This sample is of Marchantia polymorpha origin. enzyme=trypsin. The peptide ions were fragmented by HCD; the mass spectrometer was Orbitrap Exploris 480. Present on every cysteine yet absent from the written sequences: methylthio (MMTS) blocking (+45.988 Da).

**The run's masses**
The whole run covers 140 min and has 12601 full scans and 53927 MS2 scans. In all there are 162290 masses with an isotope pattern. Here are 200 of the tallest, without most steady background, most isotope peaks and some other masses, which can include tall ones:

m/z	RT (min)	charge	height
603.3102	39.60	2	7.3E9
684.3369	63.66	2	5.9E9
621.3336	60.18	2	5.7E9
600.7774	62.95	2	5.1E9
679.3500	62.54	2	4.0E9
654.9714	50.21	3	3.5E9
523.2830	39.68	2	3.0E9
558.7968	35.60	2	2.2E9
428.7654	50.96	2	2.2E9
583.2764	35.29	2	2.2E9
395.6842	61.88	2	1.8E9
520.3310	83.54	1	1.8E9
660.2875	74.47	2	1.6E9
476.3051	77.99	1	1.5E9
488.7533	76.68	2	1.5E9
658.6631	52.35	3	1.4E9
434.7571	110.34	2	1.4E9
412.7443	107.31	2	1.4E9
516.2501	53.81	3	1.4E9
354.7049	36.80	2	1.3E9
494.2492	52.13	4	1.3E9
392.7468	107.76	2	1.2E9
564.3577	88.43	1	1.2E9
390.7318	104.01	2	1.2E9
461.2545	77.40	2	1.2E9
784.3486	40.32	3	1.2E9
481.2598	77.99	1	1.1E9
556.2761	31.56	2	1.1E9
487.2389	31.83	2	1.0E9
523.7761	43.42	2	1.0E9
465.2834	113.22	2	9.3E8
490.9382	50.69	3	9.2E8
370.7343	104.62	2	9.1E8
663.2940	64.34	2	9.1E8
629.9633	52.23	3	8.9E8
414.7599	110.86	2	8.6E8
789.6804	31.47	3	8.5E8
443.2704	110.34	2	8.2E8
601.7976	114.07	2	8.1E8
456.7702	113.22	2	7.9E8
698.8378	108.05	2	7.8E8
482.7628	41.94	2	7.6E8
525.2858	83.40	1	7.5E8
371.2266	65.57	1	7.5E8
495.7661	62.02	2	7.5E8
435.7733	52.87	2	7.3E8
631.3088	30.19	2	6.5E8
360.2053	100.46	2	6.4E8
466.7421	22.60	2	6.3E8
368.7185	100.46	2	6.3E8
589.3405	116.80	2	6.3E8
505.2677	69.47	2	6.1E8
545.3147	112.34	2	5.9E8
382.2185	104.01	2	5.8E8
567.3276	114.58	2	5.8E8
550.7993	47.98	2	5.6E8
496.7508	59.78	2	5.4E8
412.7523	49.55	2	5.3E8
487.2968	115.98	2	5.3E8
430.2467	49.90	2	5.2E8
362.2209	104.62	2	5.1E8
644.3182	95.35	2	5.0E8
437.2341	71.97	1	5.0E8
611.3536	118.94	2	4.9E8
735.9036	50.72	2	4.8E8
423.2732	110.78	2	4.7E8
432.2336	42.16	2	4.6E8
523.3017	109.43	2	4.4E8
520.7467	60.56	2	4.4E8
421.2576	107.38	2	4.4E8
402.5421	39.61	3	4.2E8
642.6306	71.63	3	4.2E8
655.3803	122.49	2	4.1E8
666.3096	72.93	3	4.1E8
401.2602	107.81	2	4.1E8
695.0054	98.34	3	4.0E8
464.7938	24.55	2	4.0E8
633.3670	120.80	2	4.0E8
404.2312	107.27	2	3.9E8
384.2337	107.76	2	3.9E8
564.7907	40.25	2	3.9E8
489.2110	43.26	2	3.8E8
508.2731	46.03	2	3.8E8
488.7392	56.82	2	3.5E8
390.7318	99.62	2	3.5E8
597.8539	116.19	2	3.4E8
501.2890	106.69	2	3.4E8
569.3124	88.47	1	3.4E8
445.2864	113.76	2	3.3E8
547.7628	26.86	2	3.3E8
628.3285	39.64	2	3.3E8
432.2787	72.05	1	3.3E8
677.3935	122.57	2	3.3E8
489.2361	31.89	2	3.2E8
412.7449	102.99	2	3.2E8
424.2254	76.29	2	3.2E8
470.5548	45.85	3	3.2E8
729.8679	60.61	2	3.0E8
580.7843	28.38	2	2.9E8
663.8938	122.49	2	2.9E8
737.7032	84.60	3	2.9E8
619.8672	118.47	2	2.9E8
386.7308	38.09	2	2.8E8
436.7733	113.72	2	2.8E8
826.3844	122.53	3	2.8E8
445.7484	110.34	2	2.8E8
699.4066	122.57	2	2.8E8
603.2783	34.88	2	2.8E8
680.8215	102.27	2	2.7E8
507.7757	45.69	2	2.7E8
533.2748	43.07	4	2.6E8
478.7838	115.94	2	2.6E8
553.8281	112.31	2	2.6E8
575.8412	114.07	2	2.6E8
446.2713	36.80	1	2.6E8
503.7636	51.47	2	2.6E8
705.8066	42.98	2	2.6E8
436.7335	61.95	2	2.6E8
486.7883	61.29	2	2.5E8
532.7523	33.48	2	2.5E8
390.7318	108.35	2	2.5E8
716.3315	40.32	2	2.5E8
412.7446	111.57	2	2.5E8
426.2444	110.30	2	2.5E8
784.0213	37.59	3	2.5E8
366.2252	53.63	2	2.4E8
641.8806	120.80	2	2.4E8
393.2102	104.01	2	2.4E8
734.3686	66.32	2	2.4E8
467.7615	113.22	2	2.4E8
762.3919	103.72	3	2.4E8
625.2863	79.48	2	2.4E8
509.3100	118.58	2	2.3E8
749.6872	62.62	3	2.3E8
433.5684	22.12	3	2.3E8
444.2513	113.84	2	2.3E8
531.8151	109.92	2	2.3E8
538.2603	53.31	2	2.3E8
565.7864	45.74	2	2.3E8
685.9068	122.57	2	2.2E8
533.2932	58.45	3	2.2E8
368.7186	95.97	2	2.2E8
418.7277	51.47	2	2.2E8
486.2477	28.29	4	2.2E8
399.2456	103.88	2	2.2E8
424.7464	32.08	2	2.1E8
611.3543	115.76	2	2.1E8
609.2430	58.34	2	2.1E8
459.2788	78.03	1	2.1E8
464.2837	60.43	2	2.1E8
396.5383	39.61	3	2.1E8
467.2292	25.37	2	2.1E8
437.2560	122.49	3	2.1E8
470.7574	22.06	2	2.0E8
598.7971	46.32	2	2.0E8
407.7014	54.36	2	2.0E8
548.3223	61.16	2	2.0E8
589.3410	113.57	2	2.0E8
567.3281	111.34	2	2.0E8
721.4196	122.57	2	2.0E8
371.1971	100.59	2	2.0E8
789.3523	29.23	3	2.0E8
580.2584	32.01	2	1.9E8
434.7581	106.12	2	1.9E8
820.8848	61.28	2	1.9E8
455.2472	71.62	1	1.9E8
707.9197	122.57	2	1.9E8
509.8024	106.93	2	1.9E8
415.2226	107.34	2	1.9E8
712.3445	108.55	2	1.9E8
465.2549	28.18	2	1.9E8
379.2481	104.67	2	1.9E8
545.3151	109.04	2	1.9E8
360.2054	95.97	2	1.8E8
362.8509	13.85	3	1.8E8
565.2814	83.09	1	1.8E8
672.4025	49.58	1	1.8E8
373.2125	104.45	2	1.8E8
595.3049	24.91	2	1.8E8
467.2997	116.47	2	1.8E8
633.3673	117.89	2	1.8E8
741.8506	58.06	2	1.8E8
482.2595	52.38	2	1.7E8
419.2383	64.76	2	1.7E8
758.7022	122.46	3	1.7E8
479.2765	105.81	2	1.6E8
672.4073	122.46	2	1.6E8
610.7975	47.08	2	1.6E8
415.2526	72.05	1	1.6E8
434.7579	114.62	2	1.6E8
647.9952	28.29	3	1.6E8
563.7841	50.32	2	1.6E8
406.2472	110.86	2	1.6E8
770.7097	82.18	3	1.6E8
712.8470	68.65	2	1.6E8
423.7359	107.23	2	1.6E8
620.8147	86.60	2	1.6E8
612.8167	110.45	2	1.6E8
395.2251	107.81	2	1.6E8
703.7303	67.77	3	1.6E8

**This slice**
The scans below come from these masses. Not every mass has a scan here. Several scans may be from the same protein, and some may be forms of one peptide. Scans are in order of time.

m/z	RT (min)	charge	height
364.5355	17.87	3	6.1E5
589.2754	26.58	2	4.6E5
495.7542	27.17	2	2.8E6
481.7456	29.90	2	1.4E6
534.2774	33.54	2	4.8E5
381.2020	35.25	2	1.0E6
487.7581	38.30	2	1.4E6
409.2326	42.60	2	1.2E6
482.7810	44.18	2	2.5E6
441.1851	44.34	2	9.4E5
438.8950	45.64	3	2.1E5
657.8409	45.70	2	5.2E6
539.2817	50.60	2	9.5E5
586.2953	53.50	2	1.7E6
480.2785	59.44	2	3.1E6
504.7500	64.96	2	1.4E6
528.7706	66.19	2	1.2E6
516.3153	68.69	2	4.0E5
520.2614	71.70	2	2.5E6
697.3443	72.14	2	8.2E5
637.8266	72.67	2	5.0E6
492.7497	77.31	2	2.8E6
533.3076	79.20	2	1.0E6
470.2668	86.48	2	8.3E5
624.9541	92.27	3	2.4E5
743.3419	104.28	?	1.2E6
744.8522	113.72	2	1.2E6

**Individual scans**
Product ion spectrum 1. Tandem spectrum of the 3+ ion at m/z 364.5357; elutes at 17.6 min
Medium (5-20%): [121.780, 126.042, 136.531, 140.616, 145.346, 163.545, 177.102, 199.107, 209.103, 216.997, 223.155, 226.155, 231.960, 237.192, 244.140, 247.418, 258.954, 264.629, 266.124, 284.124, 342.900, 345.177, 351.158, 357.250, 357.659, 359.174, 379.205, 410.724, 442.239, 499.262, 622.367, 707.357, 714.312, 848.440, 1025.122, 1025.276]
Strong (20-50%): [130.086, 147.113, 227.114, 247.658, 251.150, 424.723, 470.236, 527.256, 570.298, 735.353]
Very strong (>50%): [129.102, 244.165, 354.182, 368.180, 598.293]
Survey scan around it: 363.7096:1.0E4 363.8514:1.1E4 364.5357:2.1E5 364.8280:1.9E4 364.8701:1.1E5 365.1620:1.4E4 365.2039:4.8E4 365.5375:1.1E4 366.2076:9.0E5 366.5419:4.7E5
What each peak is: y1 +K = 147.113, y2 +P = 244.165, y3 +L = 357.250, y4²⁺ +H = 247.658, y6 +GA = 622.367, b2 +SR = 244.140, b4 +PE = 470.236, b5 +G = 527.256, b6 +A = 598.293, b7 +H = 735.353, b7²⁺ = 368.180, b8 +L = 848.440, b8²⁺ = 424.723, y1-H2O = 129.102, y1-NH3 = 130.086, y2-H2O = 226.155, b2-NH3 = 227.114, b7-H2O²⁺ = 359.174, a4 = 442.239, a5 = 499.262, a6 = 570.298, a7 = 707.357, internal AH = 209.103, internal HL-CO = 223.155, internal HL = 251.150, internal GAH = 266.124, internal PEG = 284.124, internal GAHL = 379.205
Top hit: SRPEGAHLPK, probability 0.99

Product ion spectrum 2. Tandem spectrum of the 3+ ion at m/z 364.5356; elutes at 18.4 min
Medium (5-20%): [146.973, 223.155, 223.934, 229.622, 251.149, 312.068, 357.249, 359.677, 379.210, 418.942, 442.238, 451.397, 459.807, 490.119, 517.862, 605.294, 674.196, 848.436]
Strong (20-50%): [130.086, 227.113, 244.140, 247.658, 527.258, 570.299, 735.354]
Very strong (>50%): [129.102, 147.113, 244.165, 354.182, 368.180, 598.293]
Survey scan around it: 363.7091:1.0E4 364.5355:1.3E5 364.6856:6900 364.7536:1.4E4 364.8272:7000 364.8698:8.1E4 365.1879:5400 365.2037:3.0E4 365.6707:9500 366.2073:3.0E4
The same precursor as scan 1. Recurring here: that scan's b6, b7, b7²⁺, b8, y1, y2, y3 and y4²⁺.
What each peak is: y1 +K = 147.113, y2 +P = 244.165, y3 +L = 357.249, y4²⁺ +H = 247.658, b2 +SR = 244.140, b5 +PEG = 527.258, b6 +A = 598.293, b7 +H = 735.354, b7²⁺ = 368.180, b8 +L = 848.436, y1-H2O = 129.102, y1-NH3 = 130.086, b2-NH3 = 227.113, a6 = 570.299, internal HL-CO = 223.155, internal HL = 251.149, internal GAHL = 379.210
Top hit: SRPEGAHLPK, probability 0.99

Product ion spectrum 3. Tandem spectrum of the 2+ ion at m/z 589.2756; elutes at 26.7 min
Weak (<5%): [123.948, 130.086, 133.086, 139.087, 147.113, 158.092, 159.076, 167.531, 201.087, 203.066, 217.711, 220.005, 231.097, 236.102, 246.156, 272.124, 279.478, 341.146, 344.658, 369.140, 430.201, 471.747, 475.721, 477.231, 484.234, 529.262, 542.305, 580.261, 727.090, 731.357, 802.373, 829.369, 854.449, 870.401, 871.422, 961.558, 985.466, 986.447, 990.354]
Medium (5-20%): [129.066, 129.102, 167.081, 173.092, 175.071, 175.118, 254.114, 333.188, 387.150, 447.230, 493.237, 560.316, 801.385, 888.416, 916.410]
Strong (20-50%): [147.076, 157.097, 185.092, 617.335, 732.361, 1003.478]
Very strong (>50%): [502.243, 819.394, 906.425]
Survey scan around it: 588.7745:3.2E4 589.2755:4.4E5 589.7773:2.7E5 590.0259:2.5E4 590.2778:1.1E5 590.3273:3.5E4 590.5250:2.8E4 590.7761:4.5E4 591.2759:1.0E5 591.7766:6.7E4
What each peak is: y1 +R = 175.118, y2 +A = 246.156, y3 +S = 333.188, y4 +N = 447.230, y5 +L = 560.316, y6 +G = 617.335, y7 +N(deam) = 732.361, y8 +S = 819.394, y9 +S = 906.425, y10 +P = 1003.478, y10²⁺ = 502.243, b2 +SS = 175.071, b3 +P = 272.124, y1-NH3 = 158.092, y4-NH3 = 430.201, y5-H2O = 542.305, y8-H2O = 801.385, y8-NH3 = 802.373, y9-H2O = 888.416, y10-H2O = 985.466, y10-NH3 = 986.447, y10-H2O²⁺ = 493.237, b3-H2O = 254.114, b4-H2O = 341.146, a2 = 147.076, internal SP-CO = 157.097, internal SA = 159.076, internal SP-H2O = 167.081, internal SP = 185.092, internal SN(deam) = 203.066, internal PSSN(deam) = 387.150
Top hit: SSPSSN(deam)GLNSAR, probability 0.99

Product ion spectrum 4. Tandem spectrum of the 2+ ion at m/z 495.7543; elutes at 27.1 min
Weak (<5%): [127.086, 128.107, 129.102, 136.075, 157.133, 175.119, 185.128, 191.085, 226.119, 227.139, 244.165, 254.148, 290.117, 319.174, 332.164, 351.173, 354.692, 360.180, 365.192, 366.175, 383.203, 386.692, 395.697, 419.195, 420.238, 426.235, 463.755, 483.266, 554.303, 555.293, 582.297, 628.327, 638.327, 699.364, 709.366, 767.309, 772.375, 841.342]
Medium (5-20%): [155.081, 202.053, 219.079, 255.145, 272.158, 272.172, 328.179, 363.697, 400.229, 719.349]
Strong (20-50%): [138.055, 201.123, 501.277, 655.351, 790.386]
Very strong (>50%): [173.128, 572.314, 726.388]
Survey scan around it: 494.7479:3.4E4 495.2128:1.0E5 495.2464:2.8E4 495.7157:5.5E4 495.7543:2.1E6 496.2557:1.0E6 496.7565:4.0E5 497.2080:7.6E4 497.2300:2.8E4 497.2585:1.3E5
What each peak is: y1 +R = 175.119, y2 +P = 272.172, y3 +Q = 400.229, y4 +T = 501.277, y5 +A = 572.314, y6²⁺ +M(ox) = 360.180, y7 +A = 790.386, y7²⁺ = 395.697, b2 +SL = 201.123, b3 +A = 272.158, b4 +M(ox) = 419.195, y2-NH3 = 255.145, y3-NH3 = 383.203, y4-H2O = 483.266, y5-H2O = 554.303, y5-NH3 = 555.293, y6-CH4SO = 655.351, y6-CH4SO²⁺ = 328.179, y6-H2O²⁺ = 351.173, y7-CH4SO = 726.388, y7-H2O = 772.375, y7-CH4SO²⁺ = 363.697, y7-H2O²⁺ = 386.692, b3-H2O = 254.148, b5-CH4SO = 426.235, a2 = 173.128, a3 = 244.165, precursor-CH4SO²⁺ = 463.755, internal LA-CO = 157.133, internal LA = 185.128, internal AM(ox)-CO = 191.085, internal AM(ox) = 219.079, internal QP = 226.119, internal AM(ox)A = 290.117, internal LAM(ox) = 332.164
Top hit: SLAM(ox)ATQPR, probability 0.99

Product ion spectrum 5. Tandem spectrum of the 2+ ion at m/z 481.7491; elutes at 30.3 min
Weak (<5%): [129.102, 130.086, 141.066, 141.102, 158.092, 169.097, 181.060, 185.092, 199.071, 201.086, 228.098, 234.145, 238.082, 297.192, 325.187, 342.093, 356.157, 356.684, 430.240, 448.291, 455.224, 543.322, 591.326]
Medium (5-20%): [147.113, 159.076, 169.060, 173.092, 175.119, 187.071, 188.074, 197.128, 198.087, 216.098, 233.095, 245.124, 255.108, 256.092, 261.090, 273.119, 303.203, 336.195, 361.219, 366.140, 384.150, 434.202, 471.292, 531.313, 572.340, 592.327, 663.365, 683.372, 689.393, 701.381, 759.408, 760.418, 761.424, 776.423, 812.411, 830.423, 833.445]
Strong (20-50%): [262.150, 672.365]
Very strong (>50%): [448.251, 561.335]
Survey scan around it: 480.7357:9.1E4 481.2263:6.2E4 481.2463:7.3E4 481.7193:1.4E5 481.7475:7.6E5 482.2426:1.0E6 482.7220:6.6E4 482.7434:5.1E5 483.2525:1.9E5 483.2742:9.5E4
What each peak is: y1 +R = 175.119, y2 +S = 262.150, y3 +V = 361.219, y4 +S = 448.251, y5 +L = 561.335, y6 +Q = 689.393, y7 +S = 776.423, y8 +G = 833.445, b2 +EG = 187.071, y1-NH3 = 158.092, y2-NH3 = 245.124, y4-H2O = 430.240, y5-H2O = 543.322, y6-NH3 = 672.365, y6-H2O²⁺ = 336.195, b2-H2O = 169.060, b3-H2O = 256.092, b4-H2O = 384.150, a2 = 159.076, internal SQ-H2O = 198.087, internal SQ = 216.098, internal GSQ-H2O = 255.108, internal GSQ = 273.119
Top hit: EGSQLSVSR, probability 0.99
Probably mixed in: MEETPAGVK/2 at m/z 481.24, with y1 = 147.113, b2 = 261.090, y3 = 303.203, y5 = 471.292, y6 = 572.340, y7 = 701.381, y8 = 830.423

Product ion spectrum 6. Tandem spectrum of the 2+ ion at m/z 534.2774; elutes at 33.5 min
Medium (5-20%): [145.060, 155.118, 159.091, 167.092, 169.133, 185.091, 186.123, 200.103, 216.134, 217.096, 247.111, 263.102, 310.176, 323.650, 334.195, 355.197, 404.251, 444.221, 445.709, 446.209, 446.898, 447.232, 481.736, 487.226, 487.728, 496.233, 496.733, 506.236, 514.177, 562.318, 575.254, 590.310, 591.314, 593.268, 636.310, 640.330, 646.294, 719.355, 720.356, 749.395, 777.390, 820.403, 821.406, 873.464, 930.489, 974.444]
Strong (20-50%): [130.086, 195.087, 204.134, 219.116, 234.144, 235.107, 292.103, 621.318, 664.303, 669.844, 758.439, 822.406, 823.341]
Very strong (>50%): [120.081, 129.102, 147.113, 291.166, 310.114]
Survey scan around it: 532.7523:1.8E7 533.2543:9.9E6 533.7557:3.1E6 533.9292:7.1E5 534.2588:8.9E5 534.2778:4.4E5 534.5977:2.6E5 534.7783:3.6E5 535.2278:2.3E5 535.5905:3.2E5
What each peak is: y1 +K = 147.113, y2 +G = 204.134, y3 +S = 291.166, y4 +I = 404.251, y6 +SA = 562.318, y8 +PV = 758.439, y9 +D = 873.464, y10 +G = 930.489, b2 +HG = 195.087, b3 +D = 310.114, b5 +PV = 506.236, b6 +S = 593.268, b7 +A = 664.303, b8 +I = 777.390, y1-H2O = 129.102, y1-NH3 = 130.086, y2-H2O = 186.123, b3-H2O = 292.103, b6-H2O = 575.254, b7-H2O = 646.294, b7-H2O²⁺ = 323.650, a2 = 167.092, a7 = 636.310, a8 = 749.395, internal SG = 145.060, internal PVSA = 355.197
Top hit: HGDPVSAISGK, probability 0.99

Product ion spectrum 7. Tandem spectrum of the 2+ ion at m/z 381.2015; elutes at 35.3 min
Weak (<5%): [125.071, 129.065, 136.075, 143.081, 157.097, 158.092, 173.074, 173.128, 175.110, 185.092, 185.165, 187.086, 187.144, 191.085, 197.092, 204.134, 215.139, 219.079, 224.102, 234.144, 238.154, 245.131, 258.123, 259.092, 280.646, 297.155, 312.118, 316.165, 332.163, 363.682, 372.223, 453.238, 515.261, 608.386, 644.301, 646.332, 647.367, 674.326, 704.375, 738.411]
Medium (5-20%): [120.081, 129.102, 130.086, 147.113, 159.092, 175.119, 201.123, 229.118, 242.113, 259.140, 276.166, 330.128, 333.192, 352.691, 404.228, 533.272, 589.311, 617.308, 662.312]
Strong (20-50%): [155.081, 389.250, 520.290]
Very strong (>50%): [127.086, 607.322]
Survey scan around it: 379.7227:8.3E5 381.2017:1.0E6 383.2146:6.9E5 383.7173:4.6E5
What each peak is: y1 +R = 175.119, y2 +T = 276.166, y3 +L = 389.250, y4 +M = 520.290, y5 +S = 607.322, y6 +P = 704.375, y6²⁺ = 352.691, b2 +GP = 155.081, b3 +S = 242.113, y1-NH3 = 158.092, y2-NH3 = 259.140, y3-NH3 = 372.223, y5-H2O = 589.311, b3-H2O = 224.102, a2 = 127.086, internal PS-CO = 157.097, internal PS = 185.092, internal LT-CO = 187.144, internal SM-CO = 191.085, internal LT = 215.139, internal SM = 219.079, internal ML = 245.131, internal SML = 332.163
Top hit: GPSMLTR, probability 0.99

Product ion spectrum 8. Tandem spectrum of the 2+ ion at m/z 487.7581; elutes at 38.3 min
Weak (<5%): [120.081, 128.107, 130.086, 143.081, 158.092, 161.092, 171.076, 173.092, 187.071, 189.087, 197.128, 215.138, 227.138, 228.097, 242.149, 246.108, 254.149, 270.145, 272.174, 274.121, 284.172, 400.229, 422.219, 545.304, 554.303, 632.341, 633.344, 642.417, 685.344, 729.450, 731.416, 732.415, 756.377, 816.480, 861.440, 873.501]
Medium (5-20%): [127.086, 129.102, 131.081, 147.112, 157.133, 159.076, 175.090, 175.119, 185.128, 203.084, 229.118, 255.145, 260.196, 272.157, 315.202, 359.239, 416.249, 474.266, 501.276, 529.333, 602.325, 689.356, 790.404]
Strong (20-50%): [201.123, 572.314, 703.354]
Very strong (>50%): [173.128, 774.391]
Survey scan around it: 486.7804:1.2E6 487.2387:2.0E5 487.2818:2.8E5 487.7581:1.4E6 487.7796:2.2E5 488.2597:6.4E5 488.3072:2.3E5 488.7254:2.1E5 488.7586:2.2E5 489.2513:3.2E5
Relative to scan 4, the neutral mass is about 15.99 Da lighter. Recurring here: scan 4's b2, b3, y1, y2, y3, y4 and y5. Shifted by that mass: that scan's y7 to 774.391.
What each peak is: y1 +R = 175.119, y2 +P = 272.174, y3 +Q = 400.229, y4 +T = 501.276, y5 +A = 572.314, y7 +AM = 774.391, b2 +SL = 201.123, b3 +A = 272.157, y1-NH3 = 158.092, y2-NH3 = 255.145, y5-H2O = 554.303, y7-H2O = 756.377, b3-H2O = 254.149, a2 = 173.128, internal LA-CO = 157.133, internal AT = 173.092, internal AM-CO = 175.090, internal LA = 185.128, internal AM = 203.084, internal AMA = 274.121
Top hit: SLAMATQPR, probability 0.99
Probably mixed in: TGSSLITPAK/2 at m/z 487.78, with y1 = 147.112, b2 = 159.076, b3 = 246.108, y3 = 315.202, y4 = 416.249, y5 = 529.333, y6 = 642.417, y7 = 729.450, y8 = 816.480, y9 = 873.501

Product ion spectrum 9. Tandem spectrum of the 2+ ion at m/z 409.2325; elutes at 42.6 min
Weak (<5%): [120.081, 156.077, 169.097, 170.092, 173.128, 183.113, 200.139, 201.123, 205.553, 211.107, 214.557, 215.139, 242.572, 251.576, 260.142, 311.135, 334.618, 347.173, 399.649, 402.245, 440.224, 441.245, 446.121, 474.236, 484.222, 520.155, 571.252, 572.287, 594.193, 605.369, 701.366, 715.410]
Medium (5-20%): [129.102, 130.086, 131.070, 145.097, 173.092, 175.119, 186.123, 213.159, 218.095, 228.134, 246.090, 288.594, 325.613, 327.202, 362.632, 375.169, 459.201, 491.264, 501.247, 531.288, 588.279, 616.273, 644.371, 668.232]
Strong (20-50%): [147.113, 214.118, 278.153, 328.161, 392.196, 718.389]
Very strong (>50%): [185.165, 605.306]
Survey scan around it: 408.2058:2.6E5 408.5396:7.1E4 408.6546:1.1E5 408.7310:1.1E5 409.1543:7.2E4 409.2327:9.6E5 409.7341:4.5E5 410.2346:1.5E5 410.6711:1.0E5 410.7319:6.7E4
What each peak is: y1 +K = 147.113, y2 +M = 278.153, y3 +N = 392.196, y4 +V = 491.264, y5 +N = 605.306, y6 +L = 718.389, b2 +VL = 213.159, b3 +N = 327.202, y1-H2O = 129.102, y1-NH3 = 130.086, y2-H2O = 260.142, y3-NH3 = 375.169, y4-NH3 = 474.236, y5-NH3 = 588.279, y6-NH3 = 701.366, a2 = 185.165, internal NV-CO = 186.123, internal LN-CO = 200.139, internal NV = 214.118, internal NM-CO = 218.095, internal LN = 228.134, internal NM = 246.090, internal NVN = 328.161, internal LNVN = 441.245, internal NVNM = 459.201
Top hit: VLNVNMK, probability 0.99

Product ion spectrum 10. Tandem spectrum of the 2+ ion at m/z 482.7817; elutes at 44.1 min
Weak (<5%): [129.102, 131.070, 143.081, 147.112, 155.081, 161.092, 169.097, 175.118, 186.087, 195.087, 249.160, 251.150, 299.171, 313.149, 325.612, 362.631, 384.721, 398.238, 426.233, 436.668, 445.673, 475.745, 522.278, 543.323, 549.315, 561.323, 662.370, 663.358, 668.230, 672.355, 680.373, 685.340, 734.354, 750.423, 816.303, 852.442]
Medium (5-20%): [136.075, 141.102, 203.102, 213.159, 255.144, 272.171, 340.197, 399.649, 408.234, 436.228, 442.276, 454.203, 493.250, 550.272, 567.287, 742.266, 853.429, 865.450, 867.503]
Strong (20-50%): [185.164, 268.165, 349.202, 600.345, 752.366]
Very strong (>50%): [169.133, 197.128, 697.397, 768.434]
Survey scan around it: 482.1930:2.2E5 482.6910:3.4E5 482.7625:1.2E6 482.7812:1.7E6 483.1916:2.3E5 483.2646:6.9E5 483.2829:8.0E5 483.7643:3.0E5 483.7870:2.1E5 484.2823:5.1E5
What each peak is: y1 +R = 175.118, y2 +P = 272.171, y4 +GI = 442.276, y5 +T = 543.323, y6 +G = 600.345, y7 +P = 697.397, y7²⁺ = 349.202, y8 +A = 768.434, y8²⁺ = 384.721, y9 +V = 867.503, b2 +PV = 197.128, b3 +A = 268.165, y2-NH3 = 255.144, y7-NH3 = 680.373, y7-H2O²⁺ = 340.197, y8-H2O = 750.423, a2 = 169.133, internal AP-CO = 141.102, internal PG = 155.081, internal AP = 169.097, internal PGTG = 313.149, internal PGTGI = 426.233
Top hit: PVAPGTGIPR, probability 0.99

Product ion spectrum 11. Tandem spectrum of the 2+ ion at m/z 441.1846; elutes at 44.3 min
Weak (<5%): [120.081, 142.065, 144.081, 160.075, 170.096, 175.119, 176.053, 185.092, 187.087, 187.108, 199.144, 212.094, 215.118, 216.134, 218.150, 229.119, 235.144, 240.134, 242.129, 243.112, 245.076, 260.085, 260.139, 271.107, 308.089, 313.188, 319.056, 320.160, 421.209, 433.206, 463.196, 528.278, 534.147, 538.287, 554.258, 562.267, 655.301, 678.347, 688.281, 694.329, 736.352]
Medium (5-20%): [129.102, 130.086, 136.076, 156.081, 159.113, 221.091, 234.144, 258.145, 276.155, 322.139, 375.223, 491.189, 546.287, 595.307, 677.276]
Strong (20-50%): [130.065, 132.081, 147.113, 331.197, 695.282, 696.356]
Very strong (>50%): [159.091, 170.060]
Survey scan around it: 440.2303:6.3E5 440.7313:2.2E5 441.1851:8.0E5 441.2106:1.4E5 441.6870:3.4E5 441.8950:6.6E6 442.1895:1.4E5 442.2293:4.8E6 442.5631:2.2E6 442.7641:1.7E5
What each peak is: y1 +K = 147.113, y2 +S = 234.144, y3 +P = 331.197, y6 +GGT = 546.287, y7 +C = 695.282, y1-H2O = 129.102, y1-NH3 = 130.086, y2-H2O = 216.134, y3-H2O = 313.188, y6-H2O = 528.278, y7-H2O = 677.276, a2 = 308.089, imm. W = 159.091
Top hit: WCGGTPSK, probability 0.99

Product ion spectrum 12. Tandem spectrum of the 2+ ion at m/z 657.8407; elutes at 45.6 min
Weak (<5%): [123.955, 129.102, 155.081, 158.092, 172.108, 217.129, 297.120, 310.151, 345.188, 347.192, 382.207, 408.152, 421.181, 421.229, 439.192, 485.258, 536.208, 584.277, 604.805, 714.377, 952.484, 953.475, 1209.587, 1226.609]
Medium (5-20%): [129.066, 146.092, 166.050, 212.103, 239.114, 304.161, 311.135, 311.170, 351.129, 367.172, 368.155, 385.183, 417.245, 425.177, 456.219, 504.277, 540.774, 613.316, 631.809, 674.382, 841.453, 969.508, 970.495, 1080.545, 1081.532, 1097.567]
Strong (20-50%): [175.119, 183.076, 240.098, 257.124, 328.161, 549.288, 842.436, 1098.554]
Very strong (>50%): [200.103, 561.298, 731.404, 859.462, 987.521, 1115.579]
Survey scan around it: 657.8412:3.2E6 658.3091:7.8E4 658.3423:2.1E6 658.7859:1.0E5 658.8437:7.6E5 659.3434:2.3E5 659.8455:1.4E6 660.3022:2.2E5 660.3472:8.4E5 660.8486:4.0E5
What each peak is: y1 +R = 175.119, y2 +E = 304.161, y3 +L = 417.245, y4 +S = 504.277, y5 +G = 561.298, y6 +L = 674.382, y7 +G = 731.404, y8 +Q = 859.462, y9 +Q = 987.521, y10 +Q = 1115.579, b2 +AQ = 200.103, b3 +Q = 328.161, b4 +Q = 456.219, b5 +Q = 584.277, y1-NH3 = 158.092, y7-NH3 = 714.377, y8-H2O = 841.453, y8-NH3 = 842.436, y8-H2O²⁺ = 421.229, y9-H2O = 969.508, y9-NH3 = 970.495, y9-H2O²⁺ = 485.258, y10-H2O = 1097.567, y10-NH3 = 1098.554, y10-H2O²⁺ = 549.288, y11-NH3 = 1226.609, y11-H2O²⁺ = 613.316, b2-NH3 = 183.076, b3-H2O = 310.151, b3-NH3 = 311.135, b4-NH3 = 439.192, a2 = 172.108, internal QQ = 257.124, internal QQQ = 385.183
Top hit: AQQQQGLGSLER, probability 0.99

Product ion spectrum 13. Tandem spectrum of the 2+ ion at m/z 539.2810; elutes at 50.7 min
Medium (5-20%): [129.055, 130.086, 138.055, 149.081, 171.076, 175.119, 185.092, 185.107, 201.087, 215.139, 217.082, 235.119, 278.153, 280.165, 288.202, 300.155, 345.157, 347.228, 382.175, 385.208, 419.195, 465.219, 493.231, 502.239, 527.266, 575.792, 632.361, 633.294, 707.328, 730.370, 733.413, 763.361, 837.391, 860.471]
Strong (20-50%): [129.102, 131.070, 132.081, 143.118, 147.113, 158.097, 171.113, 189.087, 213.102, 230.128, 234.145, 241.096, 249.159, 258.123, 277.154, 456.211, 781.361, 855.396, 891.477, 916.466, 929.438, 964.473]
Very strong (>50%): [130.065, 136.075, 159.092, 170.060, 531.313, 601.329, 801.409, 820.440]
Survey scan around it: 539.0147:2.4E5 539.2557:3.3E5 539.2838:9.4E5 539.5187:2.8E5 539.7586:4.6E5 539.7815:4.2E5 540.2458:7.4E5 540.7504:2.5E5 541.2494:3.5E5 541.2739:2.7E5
What each peak is: y1 +K = 147.113, y2 +S = 234.145, y3 +L = 347.228, y5 +PS = 531.313, y6 +T = 632.361, y7 +T = 733.413, y8 +S = 820.440, y9 +A = 891.477, b2 +WA = 258.123, b3 +S = 345.157, y1-H2O = 129.102, y1-NH3 = 130.086, a2 = 230.128, internal TTP = 300.155, internal PSLS = 385.208, imm. W = 159.092
Top hit: WASTTPSLSK, probability 0.99

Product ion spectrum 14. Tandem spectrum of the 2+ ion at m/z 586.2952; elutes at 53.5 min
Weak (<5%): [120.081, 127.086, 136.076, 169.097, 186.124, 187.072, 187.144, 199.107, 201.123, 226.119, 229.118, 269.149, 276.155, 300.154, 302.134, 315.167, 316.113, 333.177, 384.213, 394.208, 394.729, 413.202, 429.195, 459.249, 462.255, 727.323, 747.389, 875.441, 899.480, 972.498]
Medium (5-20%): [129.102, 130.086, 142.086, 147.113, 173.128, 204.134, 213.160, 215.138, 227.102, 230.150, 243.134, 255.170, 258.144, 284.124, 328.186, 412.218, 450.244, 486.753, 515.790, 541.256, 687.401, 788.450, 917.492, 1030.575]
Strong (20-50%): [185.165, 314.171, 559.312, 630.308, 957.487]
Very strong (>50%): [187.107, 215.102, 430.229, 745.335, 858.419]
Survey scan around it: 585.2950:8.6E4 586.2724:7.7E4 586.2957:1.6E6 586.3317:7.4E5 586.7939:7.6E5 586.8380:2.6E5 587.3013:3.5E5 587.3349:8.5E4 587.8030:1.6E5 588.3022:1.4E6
What each peak is: y1 +K = 147.113, y2 +G = 204.134, y3 +E = 333.177, y4 +P = 430.229, y6 +AE = 630.308, y7 +D = 745.335, y8 +I = 858.419, y9 +V = 957.487, b2 +DV = 215.102, b3 +V = 314.171, y1-H2O = 129.102, y1-NH3 = 130.086, y2-H2O = 186.124, y3-H2O = 315.167, y4-H2O = 412.218, y4-NH3 = 413.202, y5-H2O = 541.256, y7-H2O = 727.323, a2 = 187.107, internal VI-CO = 185.165, internal DA = 187.072, internal EP-CO = 199.107, internal ID-CO = 201.123, internal VI = 213.160, internal EP = 227.102, internal ID = 229.118, internal PEG = 284.124, internal IDA = 300.154, internal DAE = 316.113, internal VID = 328.186, internal IDAE = 429.195
Top hit: DVVIDAEPEGK, probability 0.99

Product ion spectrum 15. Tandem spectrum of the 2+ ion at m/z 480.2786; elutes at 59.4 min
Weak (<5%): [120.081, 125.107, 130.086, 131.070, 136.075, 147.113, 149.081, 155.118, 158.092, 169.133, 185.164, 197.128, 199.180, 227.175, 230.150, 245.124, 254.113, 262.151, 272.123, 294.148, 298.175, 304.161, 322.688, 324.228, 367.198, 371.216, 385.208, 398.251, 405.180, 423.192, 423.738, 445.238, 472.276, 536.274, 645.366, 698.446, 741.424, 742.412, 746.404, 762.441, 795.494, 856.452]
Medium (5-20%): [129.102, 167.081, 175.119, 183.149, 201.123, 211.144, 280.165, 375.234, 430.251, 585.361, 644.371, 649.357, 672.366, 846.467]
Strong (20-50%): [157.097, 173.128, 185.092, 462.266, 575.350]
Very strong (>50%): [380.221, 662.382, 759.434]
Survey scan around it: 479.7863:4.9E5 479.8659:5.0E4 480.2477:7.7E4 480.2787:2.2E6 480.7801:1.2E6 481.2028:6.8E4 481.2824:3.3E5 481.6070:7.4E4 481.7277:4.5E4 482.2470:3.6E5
What each peak is: y1 +R = 175.119, y2 +S = 262.151, y3 +L = 375.234, y4 +S = 462.266, y5 +L = 575.350, y6 +S = 662.382, y7 +P = 759.434, y7²⁺ = 380.221, y8 +S = 846.467, y8²⁺ = 423.738, b2 +LS = 201.123, b3 +P = 298.175, b4 +S = 385.208, y1-NH3 = 158.092, y2-NH3 = 245.124, y4-NH3 = 445.238, y6-H2O = 644.371, y6-H2O²⁺ = 322.688, y7-H2O = 741.424, y7-NH3 = 742.412, y7-H2O²⁺ = 371.216, b3-H2O = 280.165, b4-H2O = 367.198, a2 = 173.128, internal SP-CO = 157.097, internal SP-H2O = 167.081, internal SP = 185.092, internal SPS-H2O = 254.113, internal SPS = 272.123
Top hit: LSPSLSLSR, probability 0.99

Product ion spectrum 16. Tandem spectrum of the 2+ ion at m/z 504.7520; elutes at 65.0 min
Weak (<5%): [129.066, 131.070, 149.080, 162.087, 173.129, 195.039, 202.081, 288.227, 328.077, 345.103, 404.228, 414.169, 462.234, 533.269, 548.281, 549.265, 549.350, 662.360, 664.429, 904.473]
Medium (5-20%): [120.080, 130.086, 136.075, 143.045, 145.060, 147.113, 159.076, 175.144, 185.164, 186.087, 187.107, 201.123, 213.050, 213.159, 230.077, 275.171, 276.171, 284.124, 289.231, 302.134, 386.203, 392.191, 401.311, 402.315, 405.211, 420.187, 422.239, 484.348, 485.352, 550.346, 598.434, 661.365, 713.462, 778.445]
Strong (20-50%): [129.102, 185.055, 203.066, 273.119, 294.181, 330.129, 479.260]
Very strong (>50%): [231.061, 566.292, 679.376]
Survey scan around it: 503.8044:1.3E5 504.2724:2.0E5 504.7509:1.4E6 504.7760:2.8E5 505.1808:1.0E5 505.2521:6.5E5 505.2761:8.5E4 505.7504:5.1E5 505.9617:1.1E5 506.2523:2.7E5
What each peak is: y1 +K = 147.113, y2 +F = 294.181, y3 +Q = 422.239, y4 +G = 479.260, y5 +S = 566.292, y6 +L = 679.376, y7 +V = 778.445, b2 +DD = 231.061, b3 +V = 330.129, y1-H2O = 129.102, y1-NH3 = 130.086, y2-H2O = 276.171, y3-H2O = 404.228, y3-NH3 = 405.211, y4-NH3 = 462.234, y5-H2O = 548.281, y5-NH3 = 549.265, y6-H2O = 661.365, b2-H2O = 213.050, a2 = 203.066, a3 = 302.134, internal SG = 145.060, internal LS-CO = 173.129, internal VL-CO = 185.164, internal GQ = 186.087, internal LS = 201.123, internal VL = 213.159, internal SGQ = 273.119, internal LSGQ = 386.203, internal SGQF = 420.187, imm. F = 120.080
Top hit: DDVLSGQFK, probability 0.99

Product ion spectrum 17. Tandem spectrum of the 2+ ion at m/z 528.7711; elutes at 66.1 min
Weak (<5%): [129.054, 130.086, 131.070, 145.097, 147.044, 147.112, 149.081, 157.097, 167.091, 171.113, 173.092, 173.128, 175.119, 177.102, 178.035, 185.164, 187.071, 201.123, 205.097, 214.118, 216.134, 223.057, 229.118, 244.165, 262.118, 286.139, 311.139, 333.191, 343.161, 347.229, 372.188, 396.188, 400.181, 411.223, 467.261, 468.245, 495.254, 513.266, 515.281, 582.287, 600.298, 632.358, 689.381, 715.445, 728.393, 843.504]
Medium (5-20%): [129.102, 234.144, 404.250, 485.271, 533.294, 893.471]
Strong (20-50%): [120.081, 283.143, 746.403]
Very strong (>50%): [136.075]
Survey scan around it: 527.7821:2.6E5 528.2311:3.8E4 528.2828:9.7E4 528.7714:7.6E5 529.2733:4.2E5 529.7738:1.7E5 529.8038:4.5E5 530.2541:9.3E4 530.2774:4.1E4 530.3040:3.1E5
What each peak is: y1 +K = 147.112, y2 +S = 234.144, y3 +L = 347.229, y4 +G = 404.250, y5 +E = 533.294, y6 +V = 632.358, y7 +G = 689.381, y8 +G = 746.403, y9 +F = 893.471, b2 +YF = 311.139, y1-H2O = 129.102, y1-NH3 = 130.086, y2-H2O = 216.134, y5-H2O = 515.281, y8-H2O = 728.393, a2 = 283.143, internal GV = 157.097, internal GL = 171.113, internal LS-CO = 173.128, internal FG-CO = 177.102, internal EG = 187.071, internal LS = 201.123, internal FG = 205.097, internal GGV = 214.118, internal VE = 229.118, internal FGG = 262.118, internal GVE = 286.139, internal GGVE = 343.161, imm. F = 120.081, imm. Y = 136.075
Top hit: YFGGVEGLSK, probability 0.99

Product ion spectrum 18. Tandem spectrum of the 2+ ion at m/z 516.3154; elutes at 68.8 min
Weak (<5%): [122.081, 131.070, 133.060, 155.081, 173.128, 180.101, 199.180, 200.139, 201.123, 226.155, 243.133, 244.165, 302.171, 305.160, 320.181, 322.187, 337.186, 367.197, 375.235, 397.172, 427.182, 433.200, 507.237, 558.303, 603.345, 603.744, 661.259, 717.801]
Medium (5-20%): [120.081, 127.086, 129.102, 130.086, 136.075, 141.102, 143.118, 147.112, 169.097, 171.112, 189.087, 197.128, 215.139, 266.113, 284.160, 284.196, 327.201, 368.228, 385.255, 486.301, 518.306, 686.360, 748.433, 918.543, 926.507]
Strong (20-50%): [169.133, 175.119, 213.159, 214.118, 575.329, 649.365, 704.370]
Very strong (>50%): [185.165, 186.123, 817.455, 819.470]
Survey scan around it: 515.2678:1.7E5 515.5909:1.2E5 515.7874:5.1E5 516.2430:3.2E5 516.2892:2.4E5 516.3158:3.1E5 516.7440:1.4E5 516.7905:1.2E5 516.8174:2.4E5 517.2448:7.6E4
What each peak is: y1 +R = 175.119, y3 +PI = 385.255, y4 +T = 486.301, y5 +Y = 649.365, y6 +V = 748.433, y7 +A = 819.470, y8 +V = 918.543, b2 +LV = 213.159, b3 +A = 284.196, y3-NH3 = 368.228, a2 = 185.165, imm. Y = 136.075
Top hit: LVAVYTPIR, probability 0.99

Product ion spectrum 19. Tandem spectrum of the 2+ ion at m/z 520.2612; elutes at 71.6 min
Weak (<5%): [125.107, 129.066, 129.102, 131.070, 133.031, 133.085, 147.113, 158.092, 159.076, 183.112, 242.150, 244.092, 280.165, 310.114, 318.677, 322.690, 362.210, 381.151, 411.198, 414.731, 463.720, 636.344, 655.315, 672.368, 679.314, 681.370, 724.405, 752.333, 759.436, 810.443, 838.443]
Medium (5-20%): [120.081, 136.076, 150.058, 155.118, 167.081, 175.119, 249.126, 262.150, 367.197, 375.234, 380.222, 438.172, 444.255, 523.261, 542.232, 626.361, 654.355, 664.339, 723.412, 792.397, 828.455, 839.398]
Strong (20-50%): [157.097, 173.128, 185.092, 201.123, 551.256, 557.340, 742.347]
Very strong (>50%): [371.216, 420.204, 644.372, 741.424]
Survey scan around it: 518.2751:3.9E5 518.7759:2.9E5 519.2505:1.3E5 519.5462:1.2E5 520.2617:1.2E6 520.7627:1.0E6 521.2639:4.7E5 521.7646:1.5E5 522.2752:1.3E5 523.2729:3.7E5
Compared with scan 15, this peptide measures about 79.97 Da heavier. Recurring here: scan 15's b2, y1, y2 and y3. Shifted by that mass, divided by the ion's charge: scan 15's y4 to 542.232, y5 to 655.315, y6 to 742.347, y7 to 839.398, y7²⁺ to 420.204.
What each peak is: y1 +R = 175.119, y2 +S = 262.150, y3 +L = 375.234, y4 +S(ph) = 542.232, y5 +L = 655.315, y6 +S = 742.347, y7 +P = 839.398, y7²⁺ = 420.204, y8²⁺ +S = 463.720, b2 +LS = 201.123, y1-NH3 = 158.092, y4-H3PO4 = 444.255, y5-H3PO4 = 557.340, y6-H3PO4 = 644.372, y6-H3PO4²⁺ = 322.690, y7-H3PO4 = 741.424, y7-H3PO4²⁺ = 371.216, y7-H2O²⁺ = 411.198, y8-H3PO4 = 828.455, y8-H3PO4²⁺ = 414.731, b2-H2O = 183.112, b3-H2O = 280.165, b4-H2O = 367.197, a2 = 173.128, internal SP-CO = 157.097, internal SP-H2O = 167.081, internal SP = 185.092
Top hit: LSPSLS(ph)LSR, probability 0.99

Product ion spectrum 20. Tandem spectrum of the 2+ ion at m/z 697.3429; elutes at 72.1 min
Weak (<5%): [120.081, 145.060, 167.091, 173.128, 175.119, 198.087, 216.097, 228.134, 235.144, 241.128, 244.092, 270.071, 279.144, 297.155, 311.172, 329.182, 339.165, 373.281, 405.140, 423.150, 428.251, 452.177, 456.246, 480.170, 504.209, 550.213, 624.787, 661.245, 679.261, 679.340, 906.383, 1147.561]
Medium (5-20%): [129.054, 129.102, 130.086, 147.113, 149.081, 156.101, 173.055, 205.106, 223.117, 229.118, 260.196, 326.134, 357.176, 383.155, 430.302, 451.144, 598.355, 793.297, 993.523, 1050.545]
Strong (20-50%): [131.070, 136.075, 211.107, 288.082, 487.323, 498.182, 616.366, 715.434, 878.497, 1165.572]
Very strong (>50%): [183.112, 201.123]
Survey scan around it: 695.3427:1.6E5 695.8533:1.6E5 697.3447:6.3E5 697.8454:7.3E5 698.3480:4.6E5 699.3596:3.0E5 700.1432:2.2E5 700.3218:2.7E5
What each peak is: y1 +K = 147.113, y2 +I = 260.196, y3 +I = 373.281, y4 +G = 430.302, y5 +G = 487.323, y6 +E = 616.366, y7 +V = 715.434, y8 +Y = 878.497, y9 +D = 993.523, y10 +G = 1050.545, y11 +D = 1165.572, b2 +EV = 229.118, b6 = 679.261, y1-H2O = 129.102, y1-NH3 = 130.086, y6-H2O = 598.355, y11-H2O = 1147.561, b2-H2O = 211.107, b3-H2O = 326.134, b4-H2O = 383.155, b5-H2O = 498.182, b6-H2O = 661.245, a2 = 201.123, internal DG-CO = 145.060, internal DG = 173.055, internal GGI = 228.134, internal EGG = 244.092, internal DGD = 288.082, internal EGGI = 357.176, internal DGDY = 451.144, imm. Y = 136.075
Top hit: EVDGDYVEGGIIK, probability 0.99

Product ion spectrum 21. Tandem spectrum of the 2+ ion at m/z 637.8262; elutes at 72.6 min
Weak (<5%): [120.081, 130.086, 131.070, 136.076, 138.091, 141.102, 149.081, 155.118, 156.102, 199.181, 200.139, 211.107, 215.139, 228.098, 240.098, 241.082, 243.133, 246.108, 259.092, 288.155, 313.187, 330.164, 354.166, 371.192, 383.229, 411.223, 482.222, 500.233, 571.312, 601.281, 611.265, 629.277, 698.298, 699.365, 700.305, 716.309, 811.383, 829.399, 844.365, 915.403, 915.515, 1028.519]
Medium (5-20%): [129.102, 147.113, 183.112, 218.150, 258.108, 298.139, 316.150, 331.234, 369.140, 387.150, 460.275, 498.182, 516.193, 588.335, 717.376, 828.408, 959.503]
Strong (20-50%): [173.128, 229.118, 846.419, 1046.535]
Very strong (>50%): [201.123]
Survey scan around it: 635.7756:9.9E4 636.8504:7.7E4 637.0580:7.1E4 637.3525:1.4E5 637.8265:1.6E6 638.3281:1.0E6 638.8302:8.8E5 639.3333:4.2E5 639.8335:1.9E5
What each peak is: y1 +K = 147.113, y2 +A = 218.150, y3 +L = 331.234, y4 +E = 460.275, y5 +Q = 588.335, y6 +E = 717.376, y7 +E = 846.419, y8 +I = 959.503, y9 +S = 1046.535, b2 +DL = 229.118, b3 +S = 316.150, y1-H2O = 129.102, y1-NH3 = 130.086, y2-H2O = 200.139, y5-NH3 = 571.312, y6-H2O = 699.365, y7-H2O = 828.408, y7-NH3 = 829.399, y9-H2O = 1028.519, b2-H2O = 211.107, b3-H2O = 298.139, b4-H2O = 411.223, a2 = 201.123, a3 = 288.155, internal IE-CO = 215.139, internal EQ-H2O = 240.098, internal EE-H2O = 241.082, internal IE = 243.133, internal EQ = 258.108, internal EE = 259.092, internal SIE = 330.164, internal EEQ-H2O = 369.140, internal QEL = 371.192, internal EEQ = 387.150, internal IEEQ = 500.233, internal EEQE = 516.193
Top hit: DLSIEEQELAK, probability 0.99

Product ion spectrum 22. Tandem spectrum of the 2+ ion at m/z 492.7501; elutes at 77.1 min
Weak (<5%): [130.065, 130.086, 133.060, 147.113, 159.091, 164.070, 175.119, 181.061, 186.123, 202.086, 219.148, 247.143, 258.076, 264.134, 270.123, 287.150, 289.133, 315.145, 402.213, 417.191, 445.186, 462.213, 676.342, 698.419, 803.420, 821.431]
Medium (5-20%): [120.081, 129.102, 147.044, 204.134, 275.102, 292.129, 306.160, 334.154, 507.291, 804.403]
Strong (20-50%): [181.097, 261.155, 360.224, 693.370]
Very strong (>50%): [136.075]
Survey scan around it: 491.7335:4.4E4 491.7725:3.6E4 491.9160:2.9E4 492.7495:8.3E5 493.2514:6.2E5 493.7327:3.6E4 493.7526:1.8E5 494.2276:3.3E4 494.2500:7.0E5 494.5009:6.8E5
What each peak is: y1 +K = 147.113, y2 +G = 204.134, y3 +G = 261.155, y4 +V = 360.224, y5 +F = 507.291, y6 +W = 693.370, y7 +Q = 821.431, b2 +YQ = 292.129, y1-H2O = 129.102, y1-NH3 = 130.086, y2-H2O = 186.123, y6-NH3 = 676.342, y7-NH3 = 804.403, b2-NH3 = 275.102, a2 = 264.134, internal FV-CO = 219.148, internal FV = 247.143, internal QW-CO = 287.150, internal WF-CO = 306.160, internal QW = 315.145, internal WF = 334.154, internal QWF = 462.213, imm. F = 120.081, imm. Y = 136.075, imm. W = 159.091
Top hit: YQWFVGGK, probability 0.99

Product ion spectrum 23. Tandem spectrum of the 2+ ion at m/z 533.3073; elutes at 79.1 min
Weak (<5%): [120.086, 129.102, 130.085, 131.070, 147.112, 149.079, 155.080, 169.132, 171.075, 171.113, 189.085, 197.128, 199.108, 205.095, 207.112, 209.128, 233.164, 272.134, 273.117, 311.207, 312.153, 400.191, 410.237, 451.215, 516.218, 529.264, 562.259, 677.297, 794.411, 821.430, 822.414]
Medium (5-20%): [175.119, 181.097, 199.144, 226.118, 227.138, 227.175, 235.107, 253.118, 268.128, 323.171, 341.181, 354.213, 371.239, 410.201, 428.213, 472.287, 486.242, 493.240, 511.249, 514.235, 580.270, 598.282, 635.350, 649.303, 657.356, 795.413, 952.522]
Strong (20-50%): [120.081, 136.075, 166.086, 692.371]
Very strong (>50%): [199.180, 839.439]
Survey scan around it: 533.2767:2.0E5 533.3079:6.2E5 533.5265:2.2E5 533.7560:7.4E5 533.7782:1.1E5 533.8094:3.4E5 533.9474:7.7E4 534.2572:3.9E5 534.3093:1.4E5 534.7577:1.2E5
What each peak is: y1 +R = 175.119, y3 +PV = 371.239, y4 +T = 472.287, y5 +Y = 635.350, y6 +G = 692.371, y7 +F = 839.439, y8 +I = 952.522, b2 +II = 227.175, y3-NH3 = 354.213, y7-H2O = 821.430, y7-NH3 = 822.414, a2 = 199.180, internal PV-CO = 169.132, internal TP-CO = 171.113, internal TP-H2O = 181.097, internal PV = 197.128, internal TP = 199.108, internal FG = 205.095, imm. F = 120.081, imm. Y = 136.075
Top hit: IIFGYTPVR, probability 0.99

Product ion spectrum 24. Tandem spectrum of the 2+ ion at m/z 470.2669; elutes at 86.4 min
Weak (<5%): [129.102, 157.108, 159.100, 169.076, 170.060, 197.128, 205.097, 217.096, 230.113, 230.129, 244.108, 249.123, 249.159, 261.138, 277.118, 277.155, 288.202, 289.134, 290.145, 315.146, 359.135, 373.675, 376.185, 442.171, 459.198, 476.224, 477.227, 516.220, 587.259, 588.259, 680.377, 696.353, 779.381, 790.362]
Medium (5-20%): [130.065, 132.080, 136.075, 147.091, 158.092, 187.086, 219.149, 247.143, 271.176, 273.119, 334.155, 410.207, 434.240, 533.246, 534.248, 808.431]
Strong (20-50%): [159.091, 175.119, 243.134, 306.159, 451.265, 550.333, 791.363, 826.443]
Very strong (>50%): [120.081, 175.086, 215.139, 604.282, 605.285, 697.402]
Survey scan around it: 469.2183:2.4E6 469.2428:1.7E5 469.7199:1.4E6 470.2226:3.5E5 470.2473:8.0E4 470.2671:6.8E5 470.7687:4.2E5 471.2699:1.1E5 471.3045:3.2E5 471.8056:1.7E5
What each peak is: y1 +R = 175.119, y2 +L = 288.202, y3 +Y = 451.265, y4 +V = 550.333, y5 +F = 697.402, y6 +E = 826.443, b2 +LE = 243.134, y1-H2O = 157.108, y1-NH3 = 158.092, y2-NH3 = 271.176, y3-NH3 = 434.240, y5-NH3 = 680.377, y6-H2O = 808.431, a2 = 215.139, internal FV-CO = 219.149, internal FV = 247.143, internal EF-CO = 249.123, internal YL-CO = 249.159, internal EF = 277.118, internal YL = 277.155, internal EFV = 376.185, internal FVY = 410.207, imm. F = 120.081, imm. Y = 136.075
Top hit: LEFVYLR, probability 0.99

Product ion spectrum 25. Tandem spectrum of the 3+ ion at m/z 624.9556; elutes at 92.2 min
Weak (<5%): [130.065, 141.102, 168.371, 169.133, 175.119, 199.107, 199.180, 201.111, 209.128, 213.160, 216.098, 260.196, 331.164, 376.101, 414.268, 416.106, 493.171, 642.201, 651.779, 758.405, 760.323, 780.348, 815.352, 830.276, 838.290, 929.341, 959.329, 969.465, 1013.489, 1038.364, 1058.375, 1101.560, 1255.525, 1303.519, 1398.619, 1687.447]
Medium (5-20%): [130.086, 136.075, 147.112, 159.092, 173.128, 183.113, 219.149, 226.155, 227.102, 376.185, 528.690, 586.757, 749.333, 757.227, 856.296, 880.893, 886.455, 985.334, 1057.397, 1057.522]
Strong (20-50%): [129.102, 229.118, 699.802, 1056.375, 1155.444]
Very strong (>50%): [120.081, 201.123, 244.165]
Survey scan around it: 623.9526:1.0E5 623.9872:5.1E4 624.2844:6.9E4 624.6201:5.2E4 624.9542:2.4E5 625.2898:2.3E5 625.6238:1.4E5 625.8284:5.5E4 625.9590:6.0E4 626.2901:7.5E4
What each peak is: y1 +K = 147.112, y2 +P = 244.165, y4 +AV = 414.268, y8 = 886.455, y10²⁺ +CH = 586.757, y12²⁺ +PE = 699.802, y13²⁺ +V = 749.333, b2 +DL = 229.118, b3 +F = 376.185, b14²⁺ = 815.352, y1-H2O = 129.102, y1-NH3 = 130.086, y2-H2O = 226.155, a2 = 201.123, internal PE-CO = 199.107, internal PE = 227.102, internal PEC = 376.101, internal ECH = 416.106, internal PECHE = 642.201, internal PECHED = 757.227, imm. F = 120.081
Top hit: DLFVPECHEDVEAVPK, probability 0.99

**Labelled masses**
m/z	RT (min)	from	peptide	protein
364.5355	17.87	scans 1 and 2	SRPEGAHLPK	Ig-like domain-containing protein (A0A2R6XCJ3)
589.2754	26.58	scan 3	SSPSSN(deam)GLNSAR	Ig-like domain-containing protein (A0A2R6XCJ3)
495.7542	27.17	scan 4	SLAM(ox)ATQPR	Ig-like domain-containing protein (A0A2R6XCJ3)
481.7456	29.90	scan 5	EGSQLSVSR	Ig-like domain-containing protein (A0A2R6XCJ3)
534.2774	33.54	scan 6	HGDPVSAISGK	Ig-like domain-containing protein (A0A2R6XCJ3)
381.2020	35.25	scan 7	GPSMLTR	Ig-like domain-containing protein (A0A2R6XCJ3)
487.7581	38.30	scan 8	SLAMATQPR	Ig-like domain-containing protein (A0A2R6XCJ3)
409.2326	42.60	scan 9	VLNVNMK	Ig-like domain-containing protein (A0A2R6XCJ3)
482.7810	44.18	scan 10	PVAPGTGIPR	Ig-like domain-containing protein (A0A2R6XCJ3)
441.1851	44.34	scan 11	WCGGTPSK	Ig-like domain-containing protein (A0A2R6XCJ3)
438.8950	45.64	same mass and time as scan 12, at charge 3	AQQQQGLGSLER	Ig-like domain-containing protein (A0A2R6XCJ3)
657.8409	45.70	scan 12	AQQQQGLGSLER	Ig-like domain-containing protein (A0A2R6XCJ3)
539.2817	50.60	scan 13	WASTTPSLSK	Ig-like domain-containing protein (A0A2R6XCJ3)
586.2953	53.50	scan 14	DVVIDAEPEGK	Ig-like domain-containing protein (A0A2R6XCJ3)
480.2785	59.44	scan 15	LSPSLSLSR	Ig-like domain-containing protein (A0A2R6XCJ3)
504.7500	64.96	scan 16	DDVLSGQFK	Ig-like domain-containing protein (A0A2R6XCJ3)
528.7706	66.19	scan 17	YFGGVEGLSK	Ig-like domain-containing protein (A0A2R6XCJ3)
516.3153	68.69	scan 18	LVAVYTPIR	Ig-like domain-containing protein (A0A2R6XCJ3)
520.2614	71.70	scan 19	LSPSLS(ph)LSR	Ig-like domain-containing protein (A0A2R6XCJ3)
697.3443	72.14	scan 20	EVDGDYVEGGIIK	Ig-like domain-containing protein (A0A2R6XCJ3)
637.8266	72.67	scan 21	DLSIEEQELAK	Ig-like domain-containing protein (A0A2R6XCJ3)
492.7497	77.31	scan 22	YQWFVGGK	Ig-like domain-containing protein (A0A2R6XCJ3)
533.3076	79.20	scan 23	IIFGYTPVR	Ig-like domain-containing protein (A0A2R6XCJ3)
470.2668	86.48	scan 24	LEFVYLR	Ig-like domain-containing protein (A0A2R6XCJ3)
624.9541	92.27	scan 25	DLFVPECHEDVEAVPK	Ig-like domain-containing protein (A0A2R6XCJ3)
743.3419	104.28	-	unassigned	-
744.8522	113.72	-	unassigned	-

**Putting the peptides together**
- Scans 1, 2, 3, 4, 5, 6, 7, 8, 9, 10, 11, 12, 13, 14, 15, 16, 17, 18, 19, 20, 21, 22, 23, 24 and 25: 22 peptides of Ig-like domain-containing protein (MARPO_0023s0068, A0A2R6XCJ3). These scans cover residues 41-49, 266-275, 354-365, 369-377, 417-423, 474-480, 554-562, 620-630, 710-717, 766-775, 780-792, 799-806, 894-903, 909-917, 950-960, 1349-1375, 1395-1404, 1520-1528, 1725-1733, 1783-1794 and 1796-1802 of its 1885 residues.